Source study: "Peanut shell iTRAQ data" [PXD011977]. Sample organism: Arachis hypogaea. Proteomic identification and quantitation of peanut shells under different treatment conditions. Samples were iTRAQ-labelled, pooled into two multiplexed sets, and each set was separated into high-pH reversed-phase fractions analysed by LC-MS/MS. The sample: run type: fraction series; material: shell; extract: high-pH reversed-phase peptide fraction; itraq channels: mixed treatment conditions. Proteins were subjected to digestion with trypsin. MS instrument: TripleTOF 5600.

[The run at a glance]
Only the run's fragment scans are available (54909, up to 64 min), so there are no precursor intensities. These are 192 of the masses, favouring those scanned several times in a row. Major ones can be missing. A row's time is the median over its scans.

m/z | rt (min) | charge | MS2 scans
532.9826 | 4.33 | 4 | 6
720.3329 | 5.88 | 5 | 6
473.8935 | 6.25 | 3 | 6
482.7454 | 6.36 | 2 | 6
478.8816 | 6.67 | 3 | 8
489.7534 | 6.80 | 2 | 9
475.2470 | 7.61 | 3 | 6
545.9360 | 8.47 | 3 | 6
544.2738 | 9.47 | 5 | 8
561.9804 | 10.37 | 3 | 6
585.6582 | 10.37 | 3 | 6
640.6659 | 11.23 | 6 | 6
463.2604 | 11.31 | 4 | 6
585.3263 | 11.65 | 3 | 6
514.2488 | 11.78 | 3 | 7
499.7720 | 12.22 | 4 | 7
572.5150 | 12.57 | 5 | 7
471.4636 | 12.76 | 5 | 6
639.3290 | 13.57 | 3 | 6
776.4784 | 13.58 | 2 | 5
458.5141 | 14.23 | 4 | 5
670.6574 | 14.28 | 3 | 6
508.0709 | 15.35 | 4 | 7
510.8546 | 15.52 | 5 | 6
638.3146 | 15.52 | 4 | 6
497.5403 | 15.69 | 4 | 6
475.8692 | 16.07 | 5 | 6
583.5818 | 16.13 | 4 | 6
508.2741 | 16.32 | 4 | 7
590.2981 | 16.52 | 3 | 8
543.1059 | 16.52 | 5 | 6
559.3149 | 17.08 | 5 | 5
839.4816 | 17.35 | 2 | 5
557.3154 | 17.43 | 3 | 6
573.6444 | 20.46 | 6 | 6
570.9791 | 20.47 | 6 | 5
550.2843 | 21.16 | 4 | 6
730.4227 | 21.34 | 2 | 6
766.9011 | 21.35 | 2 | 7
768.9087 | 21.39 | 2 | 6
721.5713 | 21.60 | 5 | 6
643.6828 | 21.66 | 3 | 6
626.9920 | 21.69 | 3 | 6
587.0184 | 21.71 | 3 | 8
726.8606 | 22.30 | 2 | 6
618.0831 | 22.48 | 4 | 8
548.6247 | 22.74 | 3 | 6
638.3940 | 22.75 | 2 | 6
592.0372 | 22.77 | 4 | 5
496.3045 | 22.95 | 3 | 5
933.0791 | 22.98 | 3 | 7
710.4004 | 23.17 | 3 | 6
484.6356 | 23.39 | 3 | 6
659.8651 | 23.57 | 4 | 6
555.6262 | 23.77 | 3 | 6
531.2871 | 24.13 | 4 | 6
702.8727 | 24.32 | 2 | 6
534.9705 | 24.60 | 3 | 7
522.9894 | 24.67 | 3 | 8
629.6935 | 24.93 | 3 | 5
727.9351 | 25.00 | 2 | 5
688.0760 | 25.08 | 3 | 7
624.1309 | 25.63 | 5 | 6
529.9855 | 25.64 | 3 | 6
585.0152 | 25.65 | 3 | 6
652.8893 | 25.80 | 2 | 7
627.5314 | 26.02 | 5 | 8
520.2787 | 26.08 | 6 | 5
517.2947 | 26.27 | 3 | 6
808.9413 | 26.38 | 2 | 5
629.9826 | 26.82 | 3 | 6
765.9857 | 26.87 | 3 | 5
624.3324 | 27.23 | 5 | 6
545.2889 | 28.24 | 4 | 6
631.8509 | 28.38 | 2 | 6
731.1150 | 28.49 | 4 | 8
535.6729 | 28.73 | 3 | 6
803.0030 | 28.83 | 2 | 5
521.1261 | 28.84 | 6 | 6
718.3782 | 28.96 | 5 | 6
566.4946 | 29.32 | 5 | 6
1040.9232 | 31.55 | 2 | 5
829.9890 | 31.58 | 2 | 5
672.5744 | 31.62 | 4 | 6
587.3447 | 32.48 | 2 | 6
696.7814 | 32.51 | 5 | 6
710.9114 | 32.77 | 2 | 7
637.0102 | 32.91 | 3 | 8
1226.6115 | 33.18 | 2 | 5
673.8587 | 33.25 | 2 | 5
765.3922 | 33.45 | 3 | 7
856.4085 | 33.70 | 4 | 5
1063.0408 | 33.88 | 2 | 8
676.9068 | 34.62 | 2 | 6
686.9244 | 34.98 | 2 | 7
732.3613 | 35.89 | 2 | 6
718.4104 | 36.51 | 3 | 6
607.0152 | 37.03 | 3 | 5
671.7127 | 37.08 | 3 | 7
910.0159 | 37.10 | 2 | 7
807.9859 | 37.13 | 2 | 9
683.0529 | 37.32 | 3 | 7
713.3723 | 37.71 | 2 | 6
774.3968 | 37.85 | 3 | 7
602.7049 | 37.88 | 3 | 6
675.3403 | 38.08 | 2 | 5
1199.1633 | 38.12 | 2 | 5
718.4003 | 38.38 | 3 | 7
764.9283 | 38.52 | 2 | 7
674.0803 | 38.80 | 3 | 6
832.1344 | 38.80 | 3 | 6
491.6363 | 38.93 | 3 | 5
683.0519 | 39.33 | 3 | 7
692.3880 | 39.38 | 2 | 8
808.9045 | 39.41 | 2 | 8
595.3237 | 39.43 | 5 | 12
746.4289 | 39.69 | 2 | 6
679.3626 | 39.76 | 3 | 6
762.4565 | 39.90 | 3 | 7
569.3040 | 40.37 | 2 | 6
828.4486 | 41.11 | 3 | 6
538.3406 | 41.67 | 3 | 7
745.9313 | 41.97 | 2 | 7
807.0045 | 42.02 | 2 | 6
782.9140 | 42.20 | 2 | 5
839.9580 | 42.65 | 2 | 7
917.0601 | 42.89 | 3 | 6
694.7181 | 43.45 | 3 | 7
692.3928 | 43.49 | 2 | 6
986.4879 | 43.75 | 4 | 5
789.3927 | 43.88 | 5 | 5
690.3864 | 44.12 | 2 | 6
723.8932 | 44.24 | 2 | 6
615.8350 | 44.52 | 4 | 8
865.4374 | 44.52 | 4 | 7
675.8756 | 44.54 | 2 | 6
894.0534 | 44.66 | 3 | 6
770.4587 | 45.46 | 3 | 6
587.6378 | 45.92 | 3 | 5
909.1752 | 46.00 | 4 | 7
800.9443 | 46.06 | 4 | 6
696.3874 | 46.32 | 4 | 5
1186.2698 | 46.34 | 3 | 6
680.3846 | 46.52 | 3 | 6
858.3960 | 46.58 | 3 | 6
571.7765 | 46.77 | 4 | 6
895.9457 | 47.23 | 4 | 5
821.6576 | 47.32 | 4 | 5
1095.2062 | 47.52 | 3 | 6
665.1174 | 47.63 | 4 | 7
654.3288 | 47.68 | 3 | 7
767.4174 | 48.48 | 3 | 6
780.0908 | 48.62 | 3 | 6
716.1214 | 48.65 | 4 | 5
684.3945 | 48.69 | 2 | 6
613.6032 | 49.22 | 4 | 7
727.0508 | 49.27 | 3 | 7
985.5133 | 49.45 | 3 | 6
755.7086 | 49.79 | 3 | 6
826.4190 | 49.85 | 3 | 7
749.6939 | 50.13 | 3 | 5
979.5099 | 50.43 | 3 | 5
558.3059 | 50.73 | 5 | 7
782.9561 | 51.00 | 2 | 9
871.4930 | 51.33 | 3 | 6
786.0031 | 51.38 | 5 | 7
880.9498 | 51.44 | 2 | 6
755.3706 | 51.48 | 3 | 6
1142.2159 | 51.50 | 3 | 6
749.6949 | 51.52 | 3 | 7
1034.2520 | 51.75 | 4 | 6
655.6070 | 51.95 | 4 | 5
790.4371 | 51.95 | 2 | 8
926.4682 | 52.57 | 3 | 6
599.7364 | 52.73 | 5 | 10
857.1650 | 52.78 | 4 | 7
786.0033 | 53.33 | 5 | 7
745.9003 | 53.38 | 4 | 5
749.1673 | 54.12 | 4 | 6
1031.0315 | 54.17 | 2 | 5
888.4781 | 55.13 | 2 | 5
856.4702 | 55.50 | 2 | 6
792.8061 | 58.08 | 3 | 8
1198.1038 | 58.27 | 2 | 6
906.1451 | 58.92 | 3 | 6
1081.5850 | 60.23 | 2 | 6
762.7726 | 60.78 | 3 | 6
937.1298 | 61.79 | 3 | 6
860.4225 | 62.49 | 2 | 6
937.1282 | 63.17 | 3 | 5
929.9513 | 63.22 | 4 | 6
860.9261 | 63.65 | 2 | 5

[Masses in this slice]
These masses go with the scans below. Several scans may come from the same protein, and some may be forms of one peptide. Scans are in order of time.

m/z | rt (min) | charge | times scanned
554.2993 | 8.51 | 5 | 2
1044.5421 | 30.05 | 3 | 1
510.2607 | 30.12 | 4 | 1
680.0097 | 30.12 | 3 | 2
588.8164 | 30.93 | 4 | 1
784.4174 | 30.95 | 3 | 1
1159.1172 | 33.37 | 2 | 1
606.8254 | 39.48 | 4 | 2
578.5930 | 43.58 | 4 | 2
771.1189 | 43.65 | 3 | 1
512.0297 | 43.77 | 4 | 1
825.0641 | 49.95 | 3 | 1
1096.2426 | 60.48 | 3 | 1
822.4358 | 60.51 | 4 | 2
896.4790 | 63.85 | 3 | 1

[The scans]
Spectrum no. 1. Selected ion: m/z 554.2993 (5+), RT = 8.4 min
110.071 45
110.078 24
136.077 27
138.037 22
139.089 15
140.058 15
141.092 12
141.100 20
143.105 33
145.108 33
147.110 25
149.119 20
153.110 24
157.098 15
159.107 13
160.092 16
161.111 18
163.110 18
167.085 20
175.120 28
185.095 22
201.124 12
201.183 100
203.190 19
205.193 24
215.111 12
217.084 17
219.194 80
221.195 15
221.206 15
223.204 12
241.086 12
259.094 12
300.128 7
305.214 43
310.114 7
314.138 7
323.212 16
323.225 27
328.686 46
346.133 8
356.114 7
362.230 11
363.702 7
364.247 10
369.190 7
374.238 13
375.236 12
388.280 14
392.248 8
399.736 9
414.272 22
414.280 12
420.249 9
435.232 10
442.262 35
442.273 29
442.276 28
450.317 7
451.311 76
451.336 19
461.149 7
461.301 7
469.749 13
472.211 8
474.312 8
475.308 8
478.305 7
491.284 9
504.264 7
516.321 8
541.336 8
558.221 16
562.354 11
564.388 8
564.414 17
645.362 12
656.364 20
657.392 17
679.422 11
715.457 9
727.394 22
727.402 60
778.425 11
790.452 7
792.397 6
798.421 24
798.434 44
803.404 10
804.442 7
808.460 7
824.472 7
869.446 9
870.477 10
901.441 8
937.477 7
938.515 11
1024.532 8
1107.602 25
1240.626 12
Best match: [+304.2054]-HVDAAASEEK[+304.2054]PSEEDLK[+304.2054]
P(correct): 99%
Protein: SKP1-like protein (Ahy_B01g051516, A0A445AM25)
Peak assignments: {"451.311": "y(1)", "564.388": "y(2)", "679.422": "y(3)", "808.460": "y(4)", "1024.532": "y(6)", "442.273": "b(1)", "541.336": "b(2)", "656.364": "b(3)", "328.686": "b(3) 2+", "727.402": "b(4)", "798.434": "b(5)", "435.232": "b(6) 2+", "790.452": "y(4)-H2O", "504.264": "y(6)-NH3 2+", "938.515": "b(7)-H2O", "469.749": "b(7)-H2O 2+", "414.280": "a(1)", "461.149": "int SEED", "110.071": "imm(H)"}

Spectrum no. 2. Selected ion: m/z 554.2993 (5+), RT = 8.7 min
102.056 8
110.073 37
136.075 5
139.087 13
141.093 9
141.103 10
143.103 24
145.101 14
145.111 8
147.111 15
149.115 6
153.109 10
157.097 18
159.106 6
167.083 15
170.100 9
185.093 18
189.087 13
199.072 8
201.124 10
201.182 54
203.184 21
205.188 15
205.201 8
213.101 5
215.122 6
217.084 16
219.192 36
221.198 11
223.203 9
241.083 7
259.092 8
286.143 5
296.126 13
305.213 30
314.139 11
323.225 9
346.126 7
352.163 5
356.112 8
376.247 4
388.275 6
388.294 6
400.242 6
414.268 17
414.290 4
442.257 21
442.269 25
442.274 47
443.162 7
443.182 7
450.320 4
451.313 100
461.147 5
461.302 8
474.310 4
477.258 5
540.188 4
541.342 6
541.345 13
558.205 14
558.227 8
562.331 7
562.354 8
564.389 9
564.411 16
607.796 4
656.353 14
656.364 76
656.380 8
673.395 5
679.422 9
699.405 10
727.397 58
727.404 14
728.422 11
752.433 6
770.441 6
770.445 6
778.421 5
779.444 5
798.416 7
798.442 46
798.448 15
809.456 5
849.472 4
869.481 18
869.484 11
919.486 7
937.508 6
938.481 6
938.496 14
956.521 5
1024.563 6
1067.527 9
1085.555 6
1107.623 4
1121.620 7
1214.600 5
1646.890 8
Same precursor as scan 1 and at about the same time. Recurring here: that scan's b(1), b(2), b(3), b(4), b(5), y(1) and y(3).
Best match: [+304.2054]-HVDAAASEEK[+304.2054]PSEEDLK[+304.2054]
P(correct): 99%
Protein: SKP1-like protein (Ahy_B01g051516, A0A445AM25)
Peak assignments: {"451.313": "y(1)", "564.411": "y(2)", "679.422": "y(3)", "937.508": "y(5)", "1024.563": "y(6)", "1121.620": "y(7)", "442.269": "b(1)", "541.342": "b(2)", "656.364": "b(3)", "727.404": "b(4)", "798.442": "b(5)", "869.481": "b(6)", "956.521": "b(7)", "1085.555": "b(8)", "1214.600": "b(9)", "607.796": "b(9) 2+", "1646.890": "b(10)", "919.486": "y(5)-H2O", "938.496": "b(7)-H2O", "1067.527": "b(8)-H2O", "699.405": "a(4)", "770.445": "a(5)", "286.143": "int VDA", "346.126": "int SEE", "558.205": "int PSEED", "778.421": "int SEEK[+304.2054]", "102.056": "imm(E)", "110.073": "imm(H)", "305.213": "tag ion"}

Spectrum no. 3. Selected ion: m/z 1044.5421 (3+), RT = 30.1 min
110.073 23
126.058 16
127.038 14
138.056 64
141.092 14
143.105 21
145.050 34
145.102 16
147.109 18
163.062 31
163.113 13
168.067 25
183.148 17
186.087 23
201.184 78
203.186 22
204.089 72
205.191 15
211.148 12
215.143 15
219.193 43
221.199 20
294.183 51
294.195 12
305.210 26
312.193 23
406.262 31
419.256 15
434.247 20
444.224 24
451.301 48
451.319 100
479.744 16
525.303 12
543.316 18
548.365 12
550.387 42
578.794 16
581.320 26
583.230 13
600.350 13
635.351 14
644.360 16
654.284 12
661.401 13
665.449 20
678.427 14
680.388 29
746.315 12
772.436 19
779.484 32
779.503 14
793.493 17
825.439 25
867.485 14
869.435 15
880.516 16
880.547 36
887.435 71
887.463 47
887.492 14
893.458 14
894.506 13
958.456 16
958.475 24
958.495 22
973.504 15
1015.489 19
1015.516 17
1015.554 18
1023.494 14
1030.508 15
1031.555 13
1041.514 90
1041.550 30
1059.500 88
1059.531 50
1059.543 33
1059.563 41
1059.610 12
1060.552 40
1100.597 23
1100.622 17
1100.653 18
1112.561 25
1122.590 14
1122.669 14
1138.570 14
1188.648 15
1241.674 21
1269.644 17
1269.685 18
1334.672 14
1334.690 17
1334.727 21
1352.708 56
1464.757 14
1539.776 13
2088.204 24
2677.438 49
Best match: [+304.2054]-THTQDATPLTLGQEFSGYTTQVK[+304.2054]
P(correct): 99%
Protein: fumarate hydratase (Ahy_B01g053249, A0A445ARD2)
Peak assignments: {"451.319": "y(1)", "550.387": "y(2)", "779.484": "y(4)", "880.547": "y(5)", "1100.622": "y(7)", "1334.727": "y(9)", "406.262": "b(1)", "543.316": "b(2)", "644.360": "b(3)", "772.436": "b(4)", "887.463": "b(5)", "444.224": "b(5) 2+", "958.495": "b(6)", "479.744": "b(6) 2+", "1059.543": "b(7)", "578.794": "b(8) 2+", "1269.685": "b(9)", "635.351": "b(9) 2+", "525.303": "b(2)-H2O", "869.435": "b(5)-H2O", "1041.514": "b(7)-H2O", "1138.570": "b(8)-H2O", "1352.708": "b(10)-H2O", "1241.674": "a(9)", "294.183": "int TPL-H2O", "312.193": "int TPL", "110.073": "imm(H)", "305.210": "tag ion", "1060.552": "b(7) isotope"}

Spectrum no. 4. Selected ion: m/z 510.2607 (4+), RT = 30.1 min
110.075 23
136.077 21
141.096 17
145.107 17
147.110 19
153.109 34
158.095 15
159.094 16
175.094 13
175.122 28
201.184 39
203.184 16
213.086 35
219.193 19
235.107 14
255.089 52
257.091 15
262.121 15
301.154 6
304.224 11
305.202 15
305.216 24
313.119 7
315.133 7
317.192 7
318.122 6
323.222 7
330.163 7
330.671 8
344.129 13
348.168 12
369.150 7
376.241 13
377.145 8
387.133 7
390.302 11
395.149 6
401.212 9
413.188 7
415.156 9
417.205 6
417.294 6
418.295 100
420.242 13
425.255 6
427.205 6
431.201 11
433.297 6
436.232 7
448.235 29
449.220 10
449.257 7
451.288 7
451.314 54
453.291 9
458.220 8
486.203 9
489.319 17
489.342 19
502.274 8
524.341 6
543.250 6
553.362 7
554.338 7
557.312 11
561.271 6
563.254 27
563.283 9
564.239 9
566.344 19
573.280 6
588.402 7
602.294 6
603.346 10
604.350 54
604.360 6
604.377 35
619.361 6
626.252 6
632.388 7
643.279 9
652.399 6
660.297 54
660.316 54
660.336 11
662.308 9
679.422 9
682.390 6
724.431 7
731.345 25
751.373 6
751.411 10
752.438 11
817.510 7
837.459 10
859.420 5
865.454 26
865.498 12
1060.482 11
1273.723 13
Best match: [+304.2054]-IADFNLSNQAPDMAAR
P(correct): 99%
Protein: non-specific protein-tyrosine kinase (DS421_19g668730, A0A6B9VEA7)
Peak assignments: {"175.122": "y(1)", "317.192": "y(3)", "448.235": "y(4)", "563.254": "y(5)", "660.316": "y(6)", "731.345": "y(7)", "859.420": "y(8)", "1060.482": "y(10)", "418.295": "b(1)", "489.342": "b(2)", "604.360": "b(3)", "158.095": "y(1)-NH3", "431.201": "y(4)-NH3", "643.279": "y(6)-NH3", "390.302": "a(1)", "344.129": "int PDM", "377.145": "int DFN", "486.203": "int PDMAA"}

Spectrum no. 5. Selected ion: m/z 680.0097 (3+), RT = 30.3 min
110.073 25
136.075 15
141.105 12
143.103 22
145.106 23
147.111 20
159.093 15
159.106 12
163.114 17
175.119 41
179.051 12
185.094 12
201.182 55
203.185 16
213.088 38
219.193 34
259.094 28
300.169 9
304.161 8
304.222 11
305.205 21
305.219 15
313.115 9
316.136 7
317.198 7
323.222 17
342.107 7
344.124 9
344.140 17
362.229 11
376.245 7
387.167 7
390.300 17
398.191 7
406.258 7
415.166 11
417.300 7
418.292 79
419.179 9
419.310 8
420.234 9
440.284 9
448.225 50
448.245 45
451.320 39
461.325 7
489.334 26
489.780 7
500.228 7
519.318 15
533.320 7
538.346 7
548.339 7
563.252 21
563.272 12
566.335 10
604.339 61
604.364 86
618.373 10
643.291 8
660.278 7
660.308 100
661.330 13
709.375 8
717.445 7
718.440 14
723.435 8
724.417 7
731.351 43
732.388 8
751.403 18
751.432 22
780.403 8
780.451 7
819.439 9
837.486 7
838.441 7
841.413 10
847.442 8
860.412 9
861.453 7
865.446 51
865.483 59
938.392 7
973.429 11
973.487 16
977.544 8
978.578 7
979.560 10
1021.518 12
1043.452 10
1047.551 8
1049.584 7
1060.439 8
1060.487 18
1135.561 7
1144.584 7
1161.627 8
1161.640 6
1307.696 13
The same neutral mass as scan 4, at another charge and at about the same time. Recurring here: scan 4's b(3), y(1), y(3), y(4), y(5), y(6), y(7) and y(10).
Best match: [+304.2054]-IADFNLSNQAPDMAAR
P(correct): 99%
Protein: non-specific protein-tyrosine kinase (DS421_19g668730, A0A6B9VEA7)
Peak assignments: {"175.119": "y(1)", "317.198": "y(3)", "448.225": "y(4)", "563.252": "y(5)", "660.308": "y(6)", "731.351": "y(7)", "1060.487": "y(10)", "418.292": "b(1)", "489.334": "b(2)", "604.364": "b(3)", "751.432": "b(4)", "865.483": "b(5)", "1307.696": "b(9)", "300.169": "y(3)-NH3", "643.291": "y(6)-NH3", "841.413": "y(8)-H2O", "1043.452": "y(10)-NH3", "1161.627": "b(8)-H2O", "390.300": "a(1)", "723.435": "a(4)", "415.166": "int APDM"}

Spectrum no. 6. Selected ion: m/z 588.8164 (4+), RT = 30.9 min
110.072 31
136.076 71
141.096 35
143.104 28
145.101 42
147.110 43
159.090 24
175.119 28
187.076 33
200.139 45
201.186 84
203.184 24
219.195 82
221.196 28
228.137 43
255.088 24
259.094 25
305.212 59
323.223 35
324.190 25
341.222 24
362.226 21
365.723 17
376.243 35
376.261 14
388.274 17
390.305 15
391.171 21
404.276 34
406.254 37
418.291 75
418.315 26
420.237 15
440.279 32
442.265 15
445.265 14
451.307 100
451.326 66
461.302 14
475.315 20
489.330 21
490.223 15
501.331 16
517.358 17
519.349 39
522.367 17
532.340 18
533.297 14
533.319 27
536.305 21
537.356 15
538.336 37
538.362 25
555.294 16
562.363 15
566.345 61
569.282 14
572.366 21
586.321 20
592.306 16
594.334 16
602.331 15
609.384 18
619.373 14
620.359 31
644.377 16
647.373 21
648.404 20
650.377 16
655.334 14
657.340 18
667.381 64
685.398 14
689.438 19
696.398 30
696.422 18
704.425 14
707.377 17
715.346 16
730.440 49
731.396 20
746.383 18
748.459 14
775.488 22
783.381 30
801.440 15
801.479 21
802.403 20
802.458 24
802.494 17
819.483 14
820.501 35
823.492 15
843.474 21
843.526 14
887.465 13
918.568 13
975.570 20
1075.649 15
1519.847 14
Best match: [+304.2054]-TLQTAVGVFGGEGYTDK[+304.2054] as its M+1 isotope
P(correct): 99%
Protein: Phosphoglycerate mutase-like protein (Ahy_A03g011783, A0A445DRQ5)
Peak assignments: {"451.326": "y(1)", "566.345": "y(2)", "667.381": "y(3)", "887.465": "y(5)", "802.403": "y(13) 2+", "406.254": "b(1)", "519.349": "b(2)", "748.459": "b(4)", "819.483": "b(5)", "918.568": "b(6)", "975.570": "b(7)", "650.377": "y(3)-NH3", "501.331": "b(2)-H2O", "730.440": "b(4)-H2O", "801.479": "b(5)-H2O", "802.458": "b(5)-NH3", "136.076": "imm(Y)", "305.212": "tag ion"}

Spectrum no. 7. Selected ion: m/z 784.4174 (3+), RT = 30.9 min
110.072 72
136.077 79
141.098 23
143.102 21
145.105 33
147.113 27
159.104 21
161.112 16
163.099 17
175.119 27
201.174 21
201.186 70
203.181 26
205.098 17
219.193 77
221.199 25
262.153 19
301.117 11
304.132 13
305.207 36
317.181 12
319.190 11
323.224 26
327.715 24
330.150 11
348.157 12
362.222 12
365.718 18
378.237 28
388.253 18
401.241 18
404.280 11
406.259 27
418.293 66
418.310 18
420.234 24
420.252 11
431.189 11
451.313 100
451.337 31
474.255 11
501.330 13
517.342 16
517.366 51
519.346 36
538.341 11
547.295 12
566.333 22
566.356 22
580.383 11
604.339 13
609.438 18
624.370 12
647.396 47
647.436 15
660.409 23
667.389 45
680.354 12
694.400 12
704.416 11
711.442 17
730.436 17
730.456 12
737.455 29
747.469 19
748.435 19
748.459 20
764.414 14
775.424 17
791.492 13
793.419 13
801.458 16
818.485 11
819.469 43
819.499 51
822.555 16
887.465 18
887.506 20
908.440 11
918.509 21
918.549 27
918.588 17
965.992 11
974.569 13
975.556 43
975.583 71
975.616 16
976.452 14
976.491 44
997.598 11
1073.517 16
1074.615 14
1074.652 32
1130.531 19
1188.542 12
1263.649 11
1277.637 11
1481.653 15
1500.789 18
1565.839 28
Best match: [+304.2054]-TLQTAVGVFGGEGYTDK[+304.2054]
P(correct): 99%
Protein: Phosphoglycerate mutase-like protein (Ahy_A03g011783, A0A445DRQ5)
Peak assignments: {"451.313": "y(1)", "566.356": "y(2)", "667.389": "y(3)", "887.465": "y(5)", "1277.637": "y(9)", "406.259": "b(1)", "519.346": "b(2)", "647.396": "b(3)", "748.459": "b(4)", "819.499": "b(5)", "918.549": "b(6)", "975.583": "b(7)", "1074.652": "b(8)", "680.354": "y(10)-NH3 2+", "793.419": "y(13)-H2O 2+", "908.440": "y(15)-NH3 2+", "501.330": "b(2)-H2O", "730.436": "b(4)-H2O", "791.492": "a(5)", "301.117": "int GGEG", "136.077": "imm(Y)"}

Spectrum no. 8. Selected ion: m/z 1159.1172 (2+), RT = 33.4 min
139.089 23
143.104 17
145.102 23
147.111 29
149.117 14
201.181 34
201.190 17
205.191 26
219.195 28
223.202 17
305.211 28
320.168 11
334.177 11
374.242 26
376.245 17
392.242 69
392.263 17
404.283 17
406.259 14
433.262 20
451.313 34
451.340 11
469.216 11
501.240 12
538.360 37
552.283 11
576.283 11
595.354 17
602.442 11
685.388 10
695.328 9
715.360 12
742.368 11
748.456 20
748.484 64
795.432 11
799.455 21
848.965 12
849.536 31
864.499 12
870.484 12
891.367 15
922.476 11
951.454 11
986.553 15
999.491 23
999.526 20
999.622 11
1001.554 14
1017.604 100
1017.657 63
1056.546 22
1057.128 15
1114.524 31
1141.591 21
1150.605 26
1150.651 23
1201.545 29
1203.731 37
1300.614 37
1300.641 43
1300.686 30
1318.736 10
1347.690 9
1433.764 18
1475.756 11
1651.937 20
Best match: [+304.2054]-SPFTFDDSVPATPLSK[+304.2054]
P(correct): 99%
Protein: Uncharacterized protein (Ahy_A08g037763, A0A445BRQ3)
Peak assignments: {"451.313": "y(1)", "538.360": "y(2)", "748.484": "y(4)", "849.536": "y(5)", "1017.604": "y(7)", "1203.731": "y(9)", "1318.736": "y(10)", "1433.764": "y(11)", "392.242": "b(1)", "999.526": "b(6)", "1114.524": "b(7)", "1201.545": "b(8)", "1300.641": "b(9)", "999.622": "y(7)-H2O", "1150.605": "precursor-NH3 2+", "305.211": "tag ion"}

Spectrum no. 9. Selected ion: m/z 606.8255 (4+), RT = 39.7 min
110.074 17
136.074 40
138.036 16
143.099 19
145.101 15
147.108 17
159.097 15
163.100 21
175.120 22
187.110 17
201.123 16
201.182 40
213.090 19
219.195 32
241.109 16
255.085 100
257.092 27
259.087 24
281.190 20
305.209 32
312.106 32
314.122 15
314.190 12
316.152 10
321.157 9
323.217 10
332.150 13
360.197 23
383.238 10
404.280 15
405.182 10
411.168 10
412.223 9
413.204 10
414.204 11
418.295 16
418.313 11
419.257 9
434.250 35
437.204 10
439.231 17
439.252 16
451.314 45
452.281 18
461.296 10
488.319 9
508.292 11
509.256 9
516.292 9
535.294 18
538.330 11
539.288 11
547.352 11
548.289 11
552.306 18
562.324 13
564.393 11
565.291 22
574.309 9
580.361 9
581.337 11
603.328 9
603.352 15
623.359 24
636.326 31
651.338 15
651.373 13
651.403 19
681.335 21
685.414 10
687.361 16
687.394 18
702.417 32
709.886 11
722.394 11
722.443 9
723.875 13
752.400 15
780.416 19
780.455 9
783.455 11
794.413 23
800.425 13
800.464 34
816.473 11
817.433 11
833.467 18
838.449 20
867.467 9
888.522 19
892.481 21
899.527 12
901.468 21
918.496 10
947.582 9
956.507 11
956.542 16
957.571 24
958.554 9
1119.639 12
Best match: [+304.2054]-EMAISEERPVLIEALTYR
P(correct): 99%
Protein: 3-methyl-2-oxobutanoate dehydrogenase (2-methylpropanoyl-transferring) (Ahy_B10g104488, A0A444X5P2)
Peak assignments: {"175.120": "y(1)", "439.231": "y(3)", "552.306": "y(4)", "752.400": "y(6)", "838.449": "y(14) 2+", "434.250": "b(1)", "565.291": "b(2)", "636.326": "b(3)", "723.875": "b(10) 2+", "780.416": "b(11) 2+", "901.468": "b(13) 2+", "321.157": "y(2)-NH3", "892.481": "b(13)-H2O 2+", "136.074": "imm(Y)", "305.209": "tag ion"}

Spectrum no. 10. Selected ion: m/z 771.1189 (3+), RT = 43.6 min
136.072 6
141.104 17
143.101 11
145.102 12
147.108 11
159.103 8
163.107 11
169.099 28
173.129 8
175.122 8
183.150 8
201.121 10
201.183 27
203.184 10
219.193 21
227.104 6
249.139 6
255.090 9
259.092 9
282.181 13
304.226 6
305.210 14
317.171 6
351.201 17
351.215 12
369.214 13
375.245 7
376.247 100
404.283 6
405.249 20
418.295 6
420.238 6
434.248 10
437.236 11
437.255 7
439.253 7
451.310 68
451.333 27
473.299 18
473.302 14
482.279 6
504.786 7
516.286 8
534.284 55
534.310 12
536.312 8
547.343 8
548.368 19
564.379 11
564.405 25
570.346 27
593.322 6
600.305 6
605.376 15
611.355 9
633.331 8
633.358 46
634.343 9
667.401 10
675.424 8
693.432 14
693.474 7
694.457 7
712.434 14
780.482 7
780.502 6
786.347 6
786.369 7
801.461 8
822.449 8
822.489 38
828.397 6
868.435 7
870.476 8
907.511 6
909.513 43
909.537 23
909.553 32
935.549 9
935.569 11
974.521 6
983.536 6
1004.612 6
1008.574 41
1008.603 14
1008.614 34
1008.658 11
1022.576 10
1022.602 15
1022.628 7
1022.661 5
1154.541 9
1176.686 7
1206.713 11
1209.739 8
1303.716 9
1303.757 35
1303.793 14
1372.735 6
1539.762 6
Best match: [+304.2054]-APPPIEVPALSLEELK[+304.2054]
P(correct): 99%
Protein: non-specific protein-tyrosine kinase (DS421_19g668730, A0A6B9VEA7)
Peak assignments: {"451.310": "y(1)", "564.405": "y(2)", "693.432": "y(3)", "822.489": "y(4)", "935.569": "y(5)", "1022.602": "y(6)", "1206.713": "y(8)", "1303.793": "y(9)", "376.247": "b(1)", "473.302": "b(2)", "570.346": "b(3)", "667.401": "b(4)", "780.482": "b(5)", "909.537": "b(6)", "1008.603": "b(7)", "1176.686": "b(9)", "675.424": "y(3)-H2O", "1004.612": "y(6)-H2O", "282.181": "int PAL", "369.214": "int PALS", "405.249": "int PPPI", "437.236": "int PPIE", "439.253": "int PIEV", "633.358": "int PPPIEV", "305.210": "tag ion"}

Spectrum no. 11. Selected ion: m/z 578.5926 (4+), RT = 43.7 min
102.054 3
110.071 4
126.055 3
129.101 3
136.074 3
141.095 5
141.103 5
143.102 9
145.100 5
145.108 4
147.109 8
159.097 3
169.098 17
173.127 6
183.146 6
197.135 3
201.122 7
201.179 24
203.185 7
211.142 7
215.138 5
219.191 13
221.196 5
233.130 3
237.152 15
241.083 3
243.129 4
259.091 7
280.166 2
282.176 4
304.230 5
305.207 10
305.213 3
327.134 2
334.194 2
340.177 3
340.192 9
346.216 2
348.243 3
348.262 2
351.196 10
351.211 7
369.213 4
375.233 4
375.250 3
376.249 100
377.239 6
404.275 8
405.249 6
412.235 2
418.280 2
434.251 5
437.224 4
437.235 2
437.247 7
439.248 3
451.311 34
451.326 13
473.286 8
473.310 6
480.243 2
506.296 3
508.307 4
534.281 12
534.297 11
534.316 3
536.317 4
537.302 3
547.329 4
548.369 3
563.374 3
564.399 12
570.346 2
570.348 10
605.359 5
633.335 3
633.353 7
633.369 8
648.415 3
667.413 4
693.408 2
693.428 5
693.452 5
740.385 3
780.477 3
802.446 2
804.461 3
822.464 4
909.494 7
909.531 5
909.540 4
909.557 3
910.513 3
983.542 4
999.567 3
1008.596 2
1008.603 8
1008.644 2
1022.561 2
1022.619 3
Same neutral mass as scan 10, in a different charge state and at about the same time. Shared peaks include that scan's b(3), b(4), b(5), b(6), b(7), y(1), y(2) and y(6).
Best match: [+304.2054]-APPPIEVPALSLEELK[+304.2054]
P(correct): 99%
Protein: non-specific protein-tyrosine kinase (DS421_19g668730, A0A6B9VEA7)
Peak assignments: {"451.311": "y(1)", "564.399": "y(2)", "693.452": "y(3)", "1022.619": "y(6)", "376.249": "b(1)", "473.310": "b(2)", "570.348": "b(3)", "667.413": "b(4)", "780.477": "b(5)", "909.531": "b(6)", "1008.603": "b(7)", "804.461": "y(4)-H2O", "693.408": "y(10)-NH3 2+", "348.262": "a(1)", "369.213": "int PALS", "405.249": "int PPPI", "437.235": "int PPIE", "102.054": "imm(E)", "305.213": "tag ion"}

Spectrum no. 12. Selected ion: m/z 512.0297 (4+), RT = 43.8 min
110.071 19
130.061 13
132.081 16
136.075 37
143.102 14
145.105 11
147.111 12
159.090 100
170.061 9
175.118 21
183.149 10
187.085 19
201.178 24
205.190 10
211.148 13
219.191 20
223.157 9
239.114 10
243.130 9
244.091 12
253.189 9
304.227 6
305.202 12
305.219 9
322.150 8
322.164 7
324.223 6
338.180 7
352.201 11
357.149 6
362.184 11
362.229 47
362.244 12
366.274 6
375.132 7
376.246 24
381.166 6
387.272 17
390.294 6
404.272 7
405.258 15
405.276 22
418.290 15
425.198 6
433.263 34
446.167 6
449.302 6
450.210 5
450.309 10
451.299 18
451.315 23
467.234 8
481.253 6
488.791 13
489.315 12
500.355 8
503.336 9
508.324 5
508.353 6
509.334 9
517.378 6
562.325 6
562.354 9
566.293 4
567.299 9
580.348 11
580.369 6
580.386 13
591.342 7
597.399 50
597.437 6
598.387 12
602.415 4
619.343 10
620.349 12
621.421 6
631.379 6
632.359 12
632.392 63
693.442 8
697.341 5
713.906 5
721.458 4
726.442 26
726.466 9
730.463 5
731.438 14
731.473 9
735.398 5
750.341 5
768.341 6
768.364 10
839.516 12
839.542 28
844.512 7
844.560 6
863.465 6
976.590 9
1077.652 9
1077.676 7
Best match: [+304.2054]-GAWYWTHLEPILVR
P(correct): 99%
Protein: DUF7963 domain-containing protein (Ahy_B05g074165, A0A444YY68)
Peak assignments: {"175.118": "y(1)", "387.272": "y(3)", "500.355": "y(4)", "597.399": "y(5)", "726.442": "y(6)", "839.542": "y(7)", "976.590": "y(8)", "488.791": "y(8) 2+", "1077.652": "y(9)", "632.359": "y(10) 2+", "713.906": "y(11) 2+", "362.229": "b(1)", "433.263": "b(2)", "619.343": "b(3)", "580.386": "y(5)-NH3", "405.276": "a(2)", "591.342": "a(3)", "324.223": "int PIL", "110.071": "imm(H)", "136.075": "imm(Y)", "159.090": "imm(W)"}

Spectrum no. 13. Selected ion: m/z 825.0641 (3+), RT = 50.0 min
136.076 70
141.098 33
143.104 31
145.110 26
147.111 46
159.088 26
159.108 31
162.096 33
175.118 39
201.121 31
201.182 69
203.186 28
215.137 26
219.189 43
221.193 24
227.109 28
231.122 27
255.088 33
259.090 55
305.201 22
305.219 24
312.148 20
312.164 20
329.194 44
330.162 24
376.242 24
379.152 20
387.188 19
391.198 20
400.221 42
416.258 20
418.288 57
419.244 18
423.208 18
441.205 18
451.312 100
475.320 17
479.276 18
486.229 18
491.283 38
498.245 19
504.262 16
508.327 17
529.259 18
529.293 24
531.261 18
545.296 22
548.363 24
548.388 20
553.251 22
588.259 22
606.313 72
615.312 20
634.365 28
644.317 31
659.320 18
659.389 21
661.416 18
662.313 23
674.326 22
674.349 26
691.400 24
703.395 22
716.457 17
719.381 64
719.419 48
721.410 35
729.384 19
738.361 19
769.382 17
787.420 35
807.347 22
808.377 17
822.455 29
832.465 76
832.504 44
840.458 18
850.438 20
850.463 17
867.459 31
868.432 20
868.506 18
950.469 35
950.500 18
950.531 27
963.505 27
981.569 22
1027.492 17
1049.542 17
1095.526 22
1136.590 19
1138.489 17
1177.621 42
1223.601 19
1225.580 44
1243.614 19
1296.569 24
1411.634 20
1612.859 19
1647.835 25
Best match: [+304.2054]-WDLIMVDAPTGYYDEAPGR
P(correct): 65%
Protein: Uncharacterized protein (Ahy_B06g084717, A0A444YSL1), if the peptide is right
Peak assignments: {"175.118": "y(1)", "329.194": "y(3)", "400.221": "y(4)", "529.259": "y(5)", "807.347": "y(7)", "1296.569": "y(12)", "1411.634": "y(13)", "491.283": "b(1)", "606.313": "b(2)", "832.465": "b(4)", "963.505": "b(5)", "1177.621": "b(7)", "312.164": "y(3)-NH3", "691.400": "a(3)", "136.076": "imm(Y)", "159.088": "imm(W)"}

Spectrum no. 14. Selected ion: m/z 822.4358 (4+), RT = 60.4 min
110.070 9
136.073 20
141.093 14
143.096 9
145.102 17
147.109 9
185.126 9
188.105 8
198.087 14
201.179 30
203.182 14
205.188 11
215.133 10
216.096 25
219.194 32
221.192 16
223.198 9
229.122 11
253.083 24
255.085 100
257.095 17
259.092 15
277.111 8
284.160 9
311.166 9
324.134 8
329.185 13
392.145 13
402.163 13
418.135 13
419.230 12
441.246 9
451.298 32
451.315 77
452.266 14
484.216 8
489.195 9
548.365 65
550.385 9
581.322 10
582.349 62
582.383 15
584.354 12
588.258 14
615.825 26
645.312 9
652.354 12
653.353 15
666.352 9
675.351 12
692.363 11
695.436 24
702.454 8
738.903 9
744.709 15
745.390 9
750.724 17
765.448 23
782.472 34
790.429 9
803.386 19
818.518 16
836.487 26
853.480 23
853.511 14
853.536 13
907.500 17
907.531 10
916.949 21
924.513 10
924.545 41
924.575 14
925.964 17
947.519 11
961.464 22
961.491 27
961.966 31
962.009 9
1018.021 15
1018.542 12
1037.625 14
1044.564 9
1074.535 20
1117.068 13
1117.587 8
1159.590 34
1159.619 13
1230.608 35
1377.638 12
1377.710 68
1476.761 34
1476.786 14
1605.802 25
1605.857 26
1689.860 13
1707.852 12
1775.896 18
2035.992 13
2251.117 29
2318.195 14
Best match: [+304.2054]-FEALAAHDAFVETSGALNTIAASLMK[+304.2054]
P(correct): 99%
Protein: fumarate hydratase (Ahy_B01g053249, A0A445ARD2)
Peak assignments: {"451.315": "y(1)", "582.349": "y(2)", "695.436": "y(3)", "782.472": "y(4)", "853.511": "y(5)", "924.545": "y(6)", "1037.625": "y(7)", "581.322": "b(2)", "652.354": "b(3)", "765.448": "b(4)", "836.487": "b(5)", "907.531": "b(6)", "1044.564": "b(7)", "1159.619": "b(8)", "615.825": "b(9) 2+", "1377.710": "b(10)", "1476.786": "b(11)", "738.903": "b(11) 2+", "1605.802": "b(12)", "925.964": "b(15) 2+", "961.491": "b(16) 2+", "1018.021": "b(17) 2+", "1775.896": "b(14)-H2O", "916.949": "b(15)-H2O 2+", "1117.068": "b(19)-NH3 2+", "198.087": "int SGA-H2O", "216.096": "int SGA", "110.070": "imm(H)"}

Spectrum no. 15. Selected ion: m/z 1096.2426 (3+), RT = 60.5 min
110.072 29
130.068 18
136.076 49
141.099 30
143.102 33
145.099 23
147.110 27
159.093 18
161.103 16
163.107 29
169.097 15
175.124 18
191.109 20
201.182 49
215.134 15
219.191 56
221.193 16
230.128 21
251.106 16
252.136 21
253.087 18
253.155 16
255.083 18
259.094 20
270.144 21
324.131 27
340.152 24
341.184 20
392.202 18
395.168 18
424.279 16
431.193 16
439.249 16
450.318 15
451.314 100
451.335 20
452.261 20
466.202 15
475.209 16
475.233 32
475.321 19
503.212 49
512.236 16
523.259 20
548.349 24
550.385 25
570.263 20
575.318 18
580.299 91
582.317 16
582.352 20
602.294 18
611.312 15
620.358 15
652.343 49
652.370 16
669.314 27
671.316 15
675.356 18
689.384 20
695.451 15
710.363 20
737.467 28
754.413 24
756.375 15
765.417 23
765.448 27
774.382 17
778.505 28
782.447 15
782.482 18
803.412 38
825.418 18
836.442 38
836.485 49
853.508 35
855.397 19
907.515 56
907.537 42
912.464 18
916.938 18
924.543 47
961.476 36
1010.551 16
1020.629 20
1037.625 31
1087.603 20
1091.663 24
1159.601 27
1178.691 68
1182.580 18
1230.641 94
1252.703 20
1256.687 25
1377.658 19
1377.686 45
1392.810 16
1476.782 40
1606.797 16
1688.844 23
The same neutral mass as scan 14, at another charge and at about the same time. The peaks in common include scan 14's b(16) 2+, y(1), y(2), y(3), y(4), y(5), y(6) and y(7).
Best match: [+304.2054]-FEALAAHDAFVETSGALNTIAASLMK[+304.2054]
P(correct): 99%
Protein: fumarate hydratase (Ahy_B01g053249, A0A445ARD2)
Peak assignments: {"451.314": "y(1)", "582.352": "y(2)", "695.451": "y(3)", "782.482": "y(4)", "853.508": "y(5)", "924.543": "y(6)", "1037.625": "y(7)", "1252.703": "y(9)", "652.370": "b(3)", "765.448": "b(4)", "836.485": "b(5)", "907.515": "b(6)", "1159.601": "b(8)", "580.299": "b(8) 2+", "1230.641": "b(9)", "1377.686": "b(10)", "1476.782": "b(11)", "803.412": "b(12) 2+", "961.476": "b(16) 2+", "782.447": "y(13)-NH3 2+", "1688.844": "b(13)-H2O", "424.279": "a(1)", "324.131": "int AHD", "395.168": "int AAHD", "110.072": "imm(H)"}

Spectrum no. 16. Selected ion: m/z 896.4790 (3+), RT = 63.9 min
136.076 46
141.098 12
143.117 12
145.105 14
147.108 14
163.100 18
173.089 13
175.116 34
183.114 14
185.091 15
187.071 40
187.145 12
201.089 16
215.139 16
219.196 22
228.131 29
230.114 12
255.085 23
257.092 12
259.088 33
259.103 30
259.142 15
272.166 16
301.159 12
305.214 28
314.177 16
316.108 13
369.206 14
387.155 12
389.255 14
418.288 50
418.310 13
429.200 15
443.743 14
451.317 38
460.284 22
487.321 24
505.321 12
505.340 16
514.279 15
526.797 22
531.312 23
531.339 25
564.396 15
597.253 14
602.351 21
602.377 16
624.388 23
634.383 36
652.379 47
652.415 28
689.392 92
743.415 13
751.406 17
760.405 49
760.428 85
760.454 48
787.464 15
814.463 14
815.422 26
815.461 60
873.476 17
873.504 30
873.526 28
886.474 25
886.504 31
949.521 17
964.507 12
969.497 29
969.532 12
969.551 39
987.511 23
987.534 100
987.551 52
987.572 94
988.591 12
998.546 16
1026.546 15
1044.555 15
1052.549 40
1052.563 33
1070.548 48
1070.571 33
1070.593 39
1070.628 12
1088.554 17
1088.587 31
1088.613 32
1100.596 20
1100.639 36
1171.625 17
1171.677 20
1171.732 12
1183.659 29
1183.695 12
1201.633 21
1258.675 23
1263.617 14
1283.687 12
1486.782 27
Best match: [+304.2054]-ISFYATTIGEEAINIASAAALTR
P(correct): 99%
Protein: 3-methyl-2-oxobutanoate dehydrogenase (2-methylpropanoyl-transferring) (Ahy_B10g104488, A0A444X5P2)
Peak assignments: {"175.116": "y(1)", "389.255": "y(3)", "460.284": "y(4)", "602.351": "y(6)", "689.392": "y(7)", "760.428": "y(8)", "873.504": "y(9)", "1100.639": "y(11)", "1171.677": "y(12)", "1486.782": "y(15)", "505.321": "b(2)", "815.461": "b(4)", "886.504": "b(5)", "987.551": "b(6)", "1088.587": "b(7)", "1258.675": "b(9)", "259.142": "y(2)-NH3", "743.415": "y(8)-NH3", "969.551": "y(10)-H2O", "1283.687": "y(13)-NH3", "487.321": "b(2)-H2O", "634.383": "b(3)-H2O", "969.532": "b(6)-H2O", "1070.593": "b(7)-H2O", "1183.659": "b(8)-H2O", "787.464": "a(4)", "230.114": "int ASA", "136.076": "imm(Y)", "305.214": "tag ion"}

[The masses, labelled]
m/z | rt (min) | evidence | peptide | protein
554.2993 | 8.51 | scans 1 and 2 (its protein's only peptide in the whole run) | [+304.2054]-HVDAAASEEK[+304.2054]PSEEDLK[+304.2054] | SKP1-like protein (A0A445AM25) (rests on one peptide)
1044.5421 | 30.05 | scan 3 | [+304.2054]-THTQDATPLTLGQEFSGYTTQVK[+304.2054] | fumarate hydratase (A0A445ARD2)
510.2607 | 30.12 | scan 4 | [+304.2054]-IADFNLSNQAPDMAAR | non-specific protein-tyrosine kinase (A0A6B9VEA7)
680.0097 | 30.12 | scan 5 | [+304.2054]-IADFNLSNQAPDMAAR | non-specific protein-tyrosine kinase (A0A6B9VEA7)
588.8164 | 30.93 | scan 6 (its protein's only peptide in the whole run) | [+304.2054]-TLQTAVGVFGGEGYTDK[+304.2054] as its M+1 isotope | Phosphoglycerate mutase-like protein (A0A445DRQ5) (rests on one peptide)
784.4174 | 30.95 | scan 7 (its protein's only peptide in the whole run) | [+304.2054]-TLQTAVGVFGGEGYTDK[+304.2054] | Phosphoglycerate mutase-like protein (A0A445DRQ5) (rests on one peptide)
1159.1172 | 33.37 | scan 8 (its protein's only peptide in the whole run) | [+304.2054]-SPFTFDDSVPATPLSK[+304.2054] | Uncharacterized protein (A0A445BRQ3) (rests on one peptide)
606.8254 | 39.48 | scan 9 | [+304.2054]-EMAISEERPVLIEALTYR | 3-methyl-2-oxobutanoate dehydrogenase (2-methylpropanoyl-transferring) (A0A444X5P2)
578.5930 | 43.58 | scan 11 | [+304.2054]-APPPIEVPALSLEELK[+304.2054] | non-specific protein-tyrosine kinase (A0A6B9VEA7)
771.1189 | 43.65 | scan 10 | [+304.2054]-APPPIEVPALSLEELK[+304.2054] | non-specific protein-tyrosine kinase (A0A6B9VEA7)
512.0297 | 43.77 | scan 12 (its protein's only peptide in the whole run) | [+304.2054]-GAWYWTHLEPILVR | DUF7963 domain-containing protein (A0A444YY68) (rests on one peptide)
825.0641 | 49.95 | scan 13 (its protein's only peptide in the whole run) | [+304.2054]-WDLIMVDAPTGYYDEAPGR (uncertain) | Uncharacterized protein (A0A444YSL1), if the peptide is right (rests on one peptide)
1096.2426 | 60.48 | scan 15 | [+304.2054]-FEALAAHDAFVETSGALNTIAASLMK[+304.2054] | fumarate hydratase (A0A445ARD2)
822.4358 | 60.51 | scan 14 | [+304.2054]-FEALAAHDAFVETSGALNTIAASLMK[+304.2054] | fumarate hydratase (A0A445ARD2)
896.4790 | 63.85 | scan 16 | [+304.2054]-ISFYATTIGEEAINIASAAALTR | 3-methyl-2-oxobutanoate dehydrogenase (2-methylpropanoyl-transferring) (A0A444X5P2)

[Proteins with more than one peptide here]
- Scans 3, 14 and 15: 2 peptides of fumarate hydratase (Ahy_B01g053249, A0A445ARD2). These scans cover residues 220-242 and 298-323 of its 497 residues.
- Scans 4, 5, 10 and 11: 2 peptides of non-specific protein-tyrosine kinase (DS421_19g668730, A0A6B9VEA7). These scans cover residues 50-65 and 219-234 of its 363 residues.
- Scans 9 and 16: 2 peptides of 3-methyl-2-oxobutanoate dehydrogenase (2-methylpropanoyl-transferring) (Ahy_B10g104488, A0A444X5P2). These scans cover residues 129-151 and 316-333 of its 445 residues.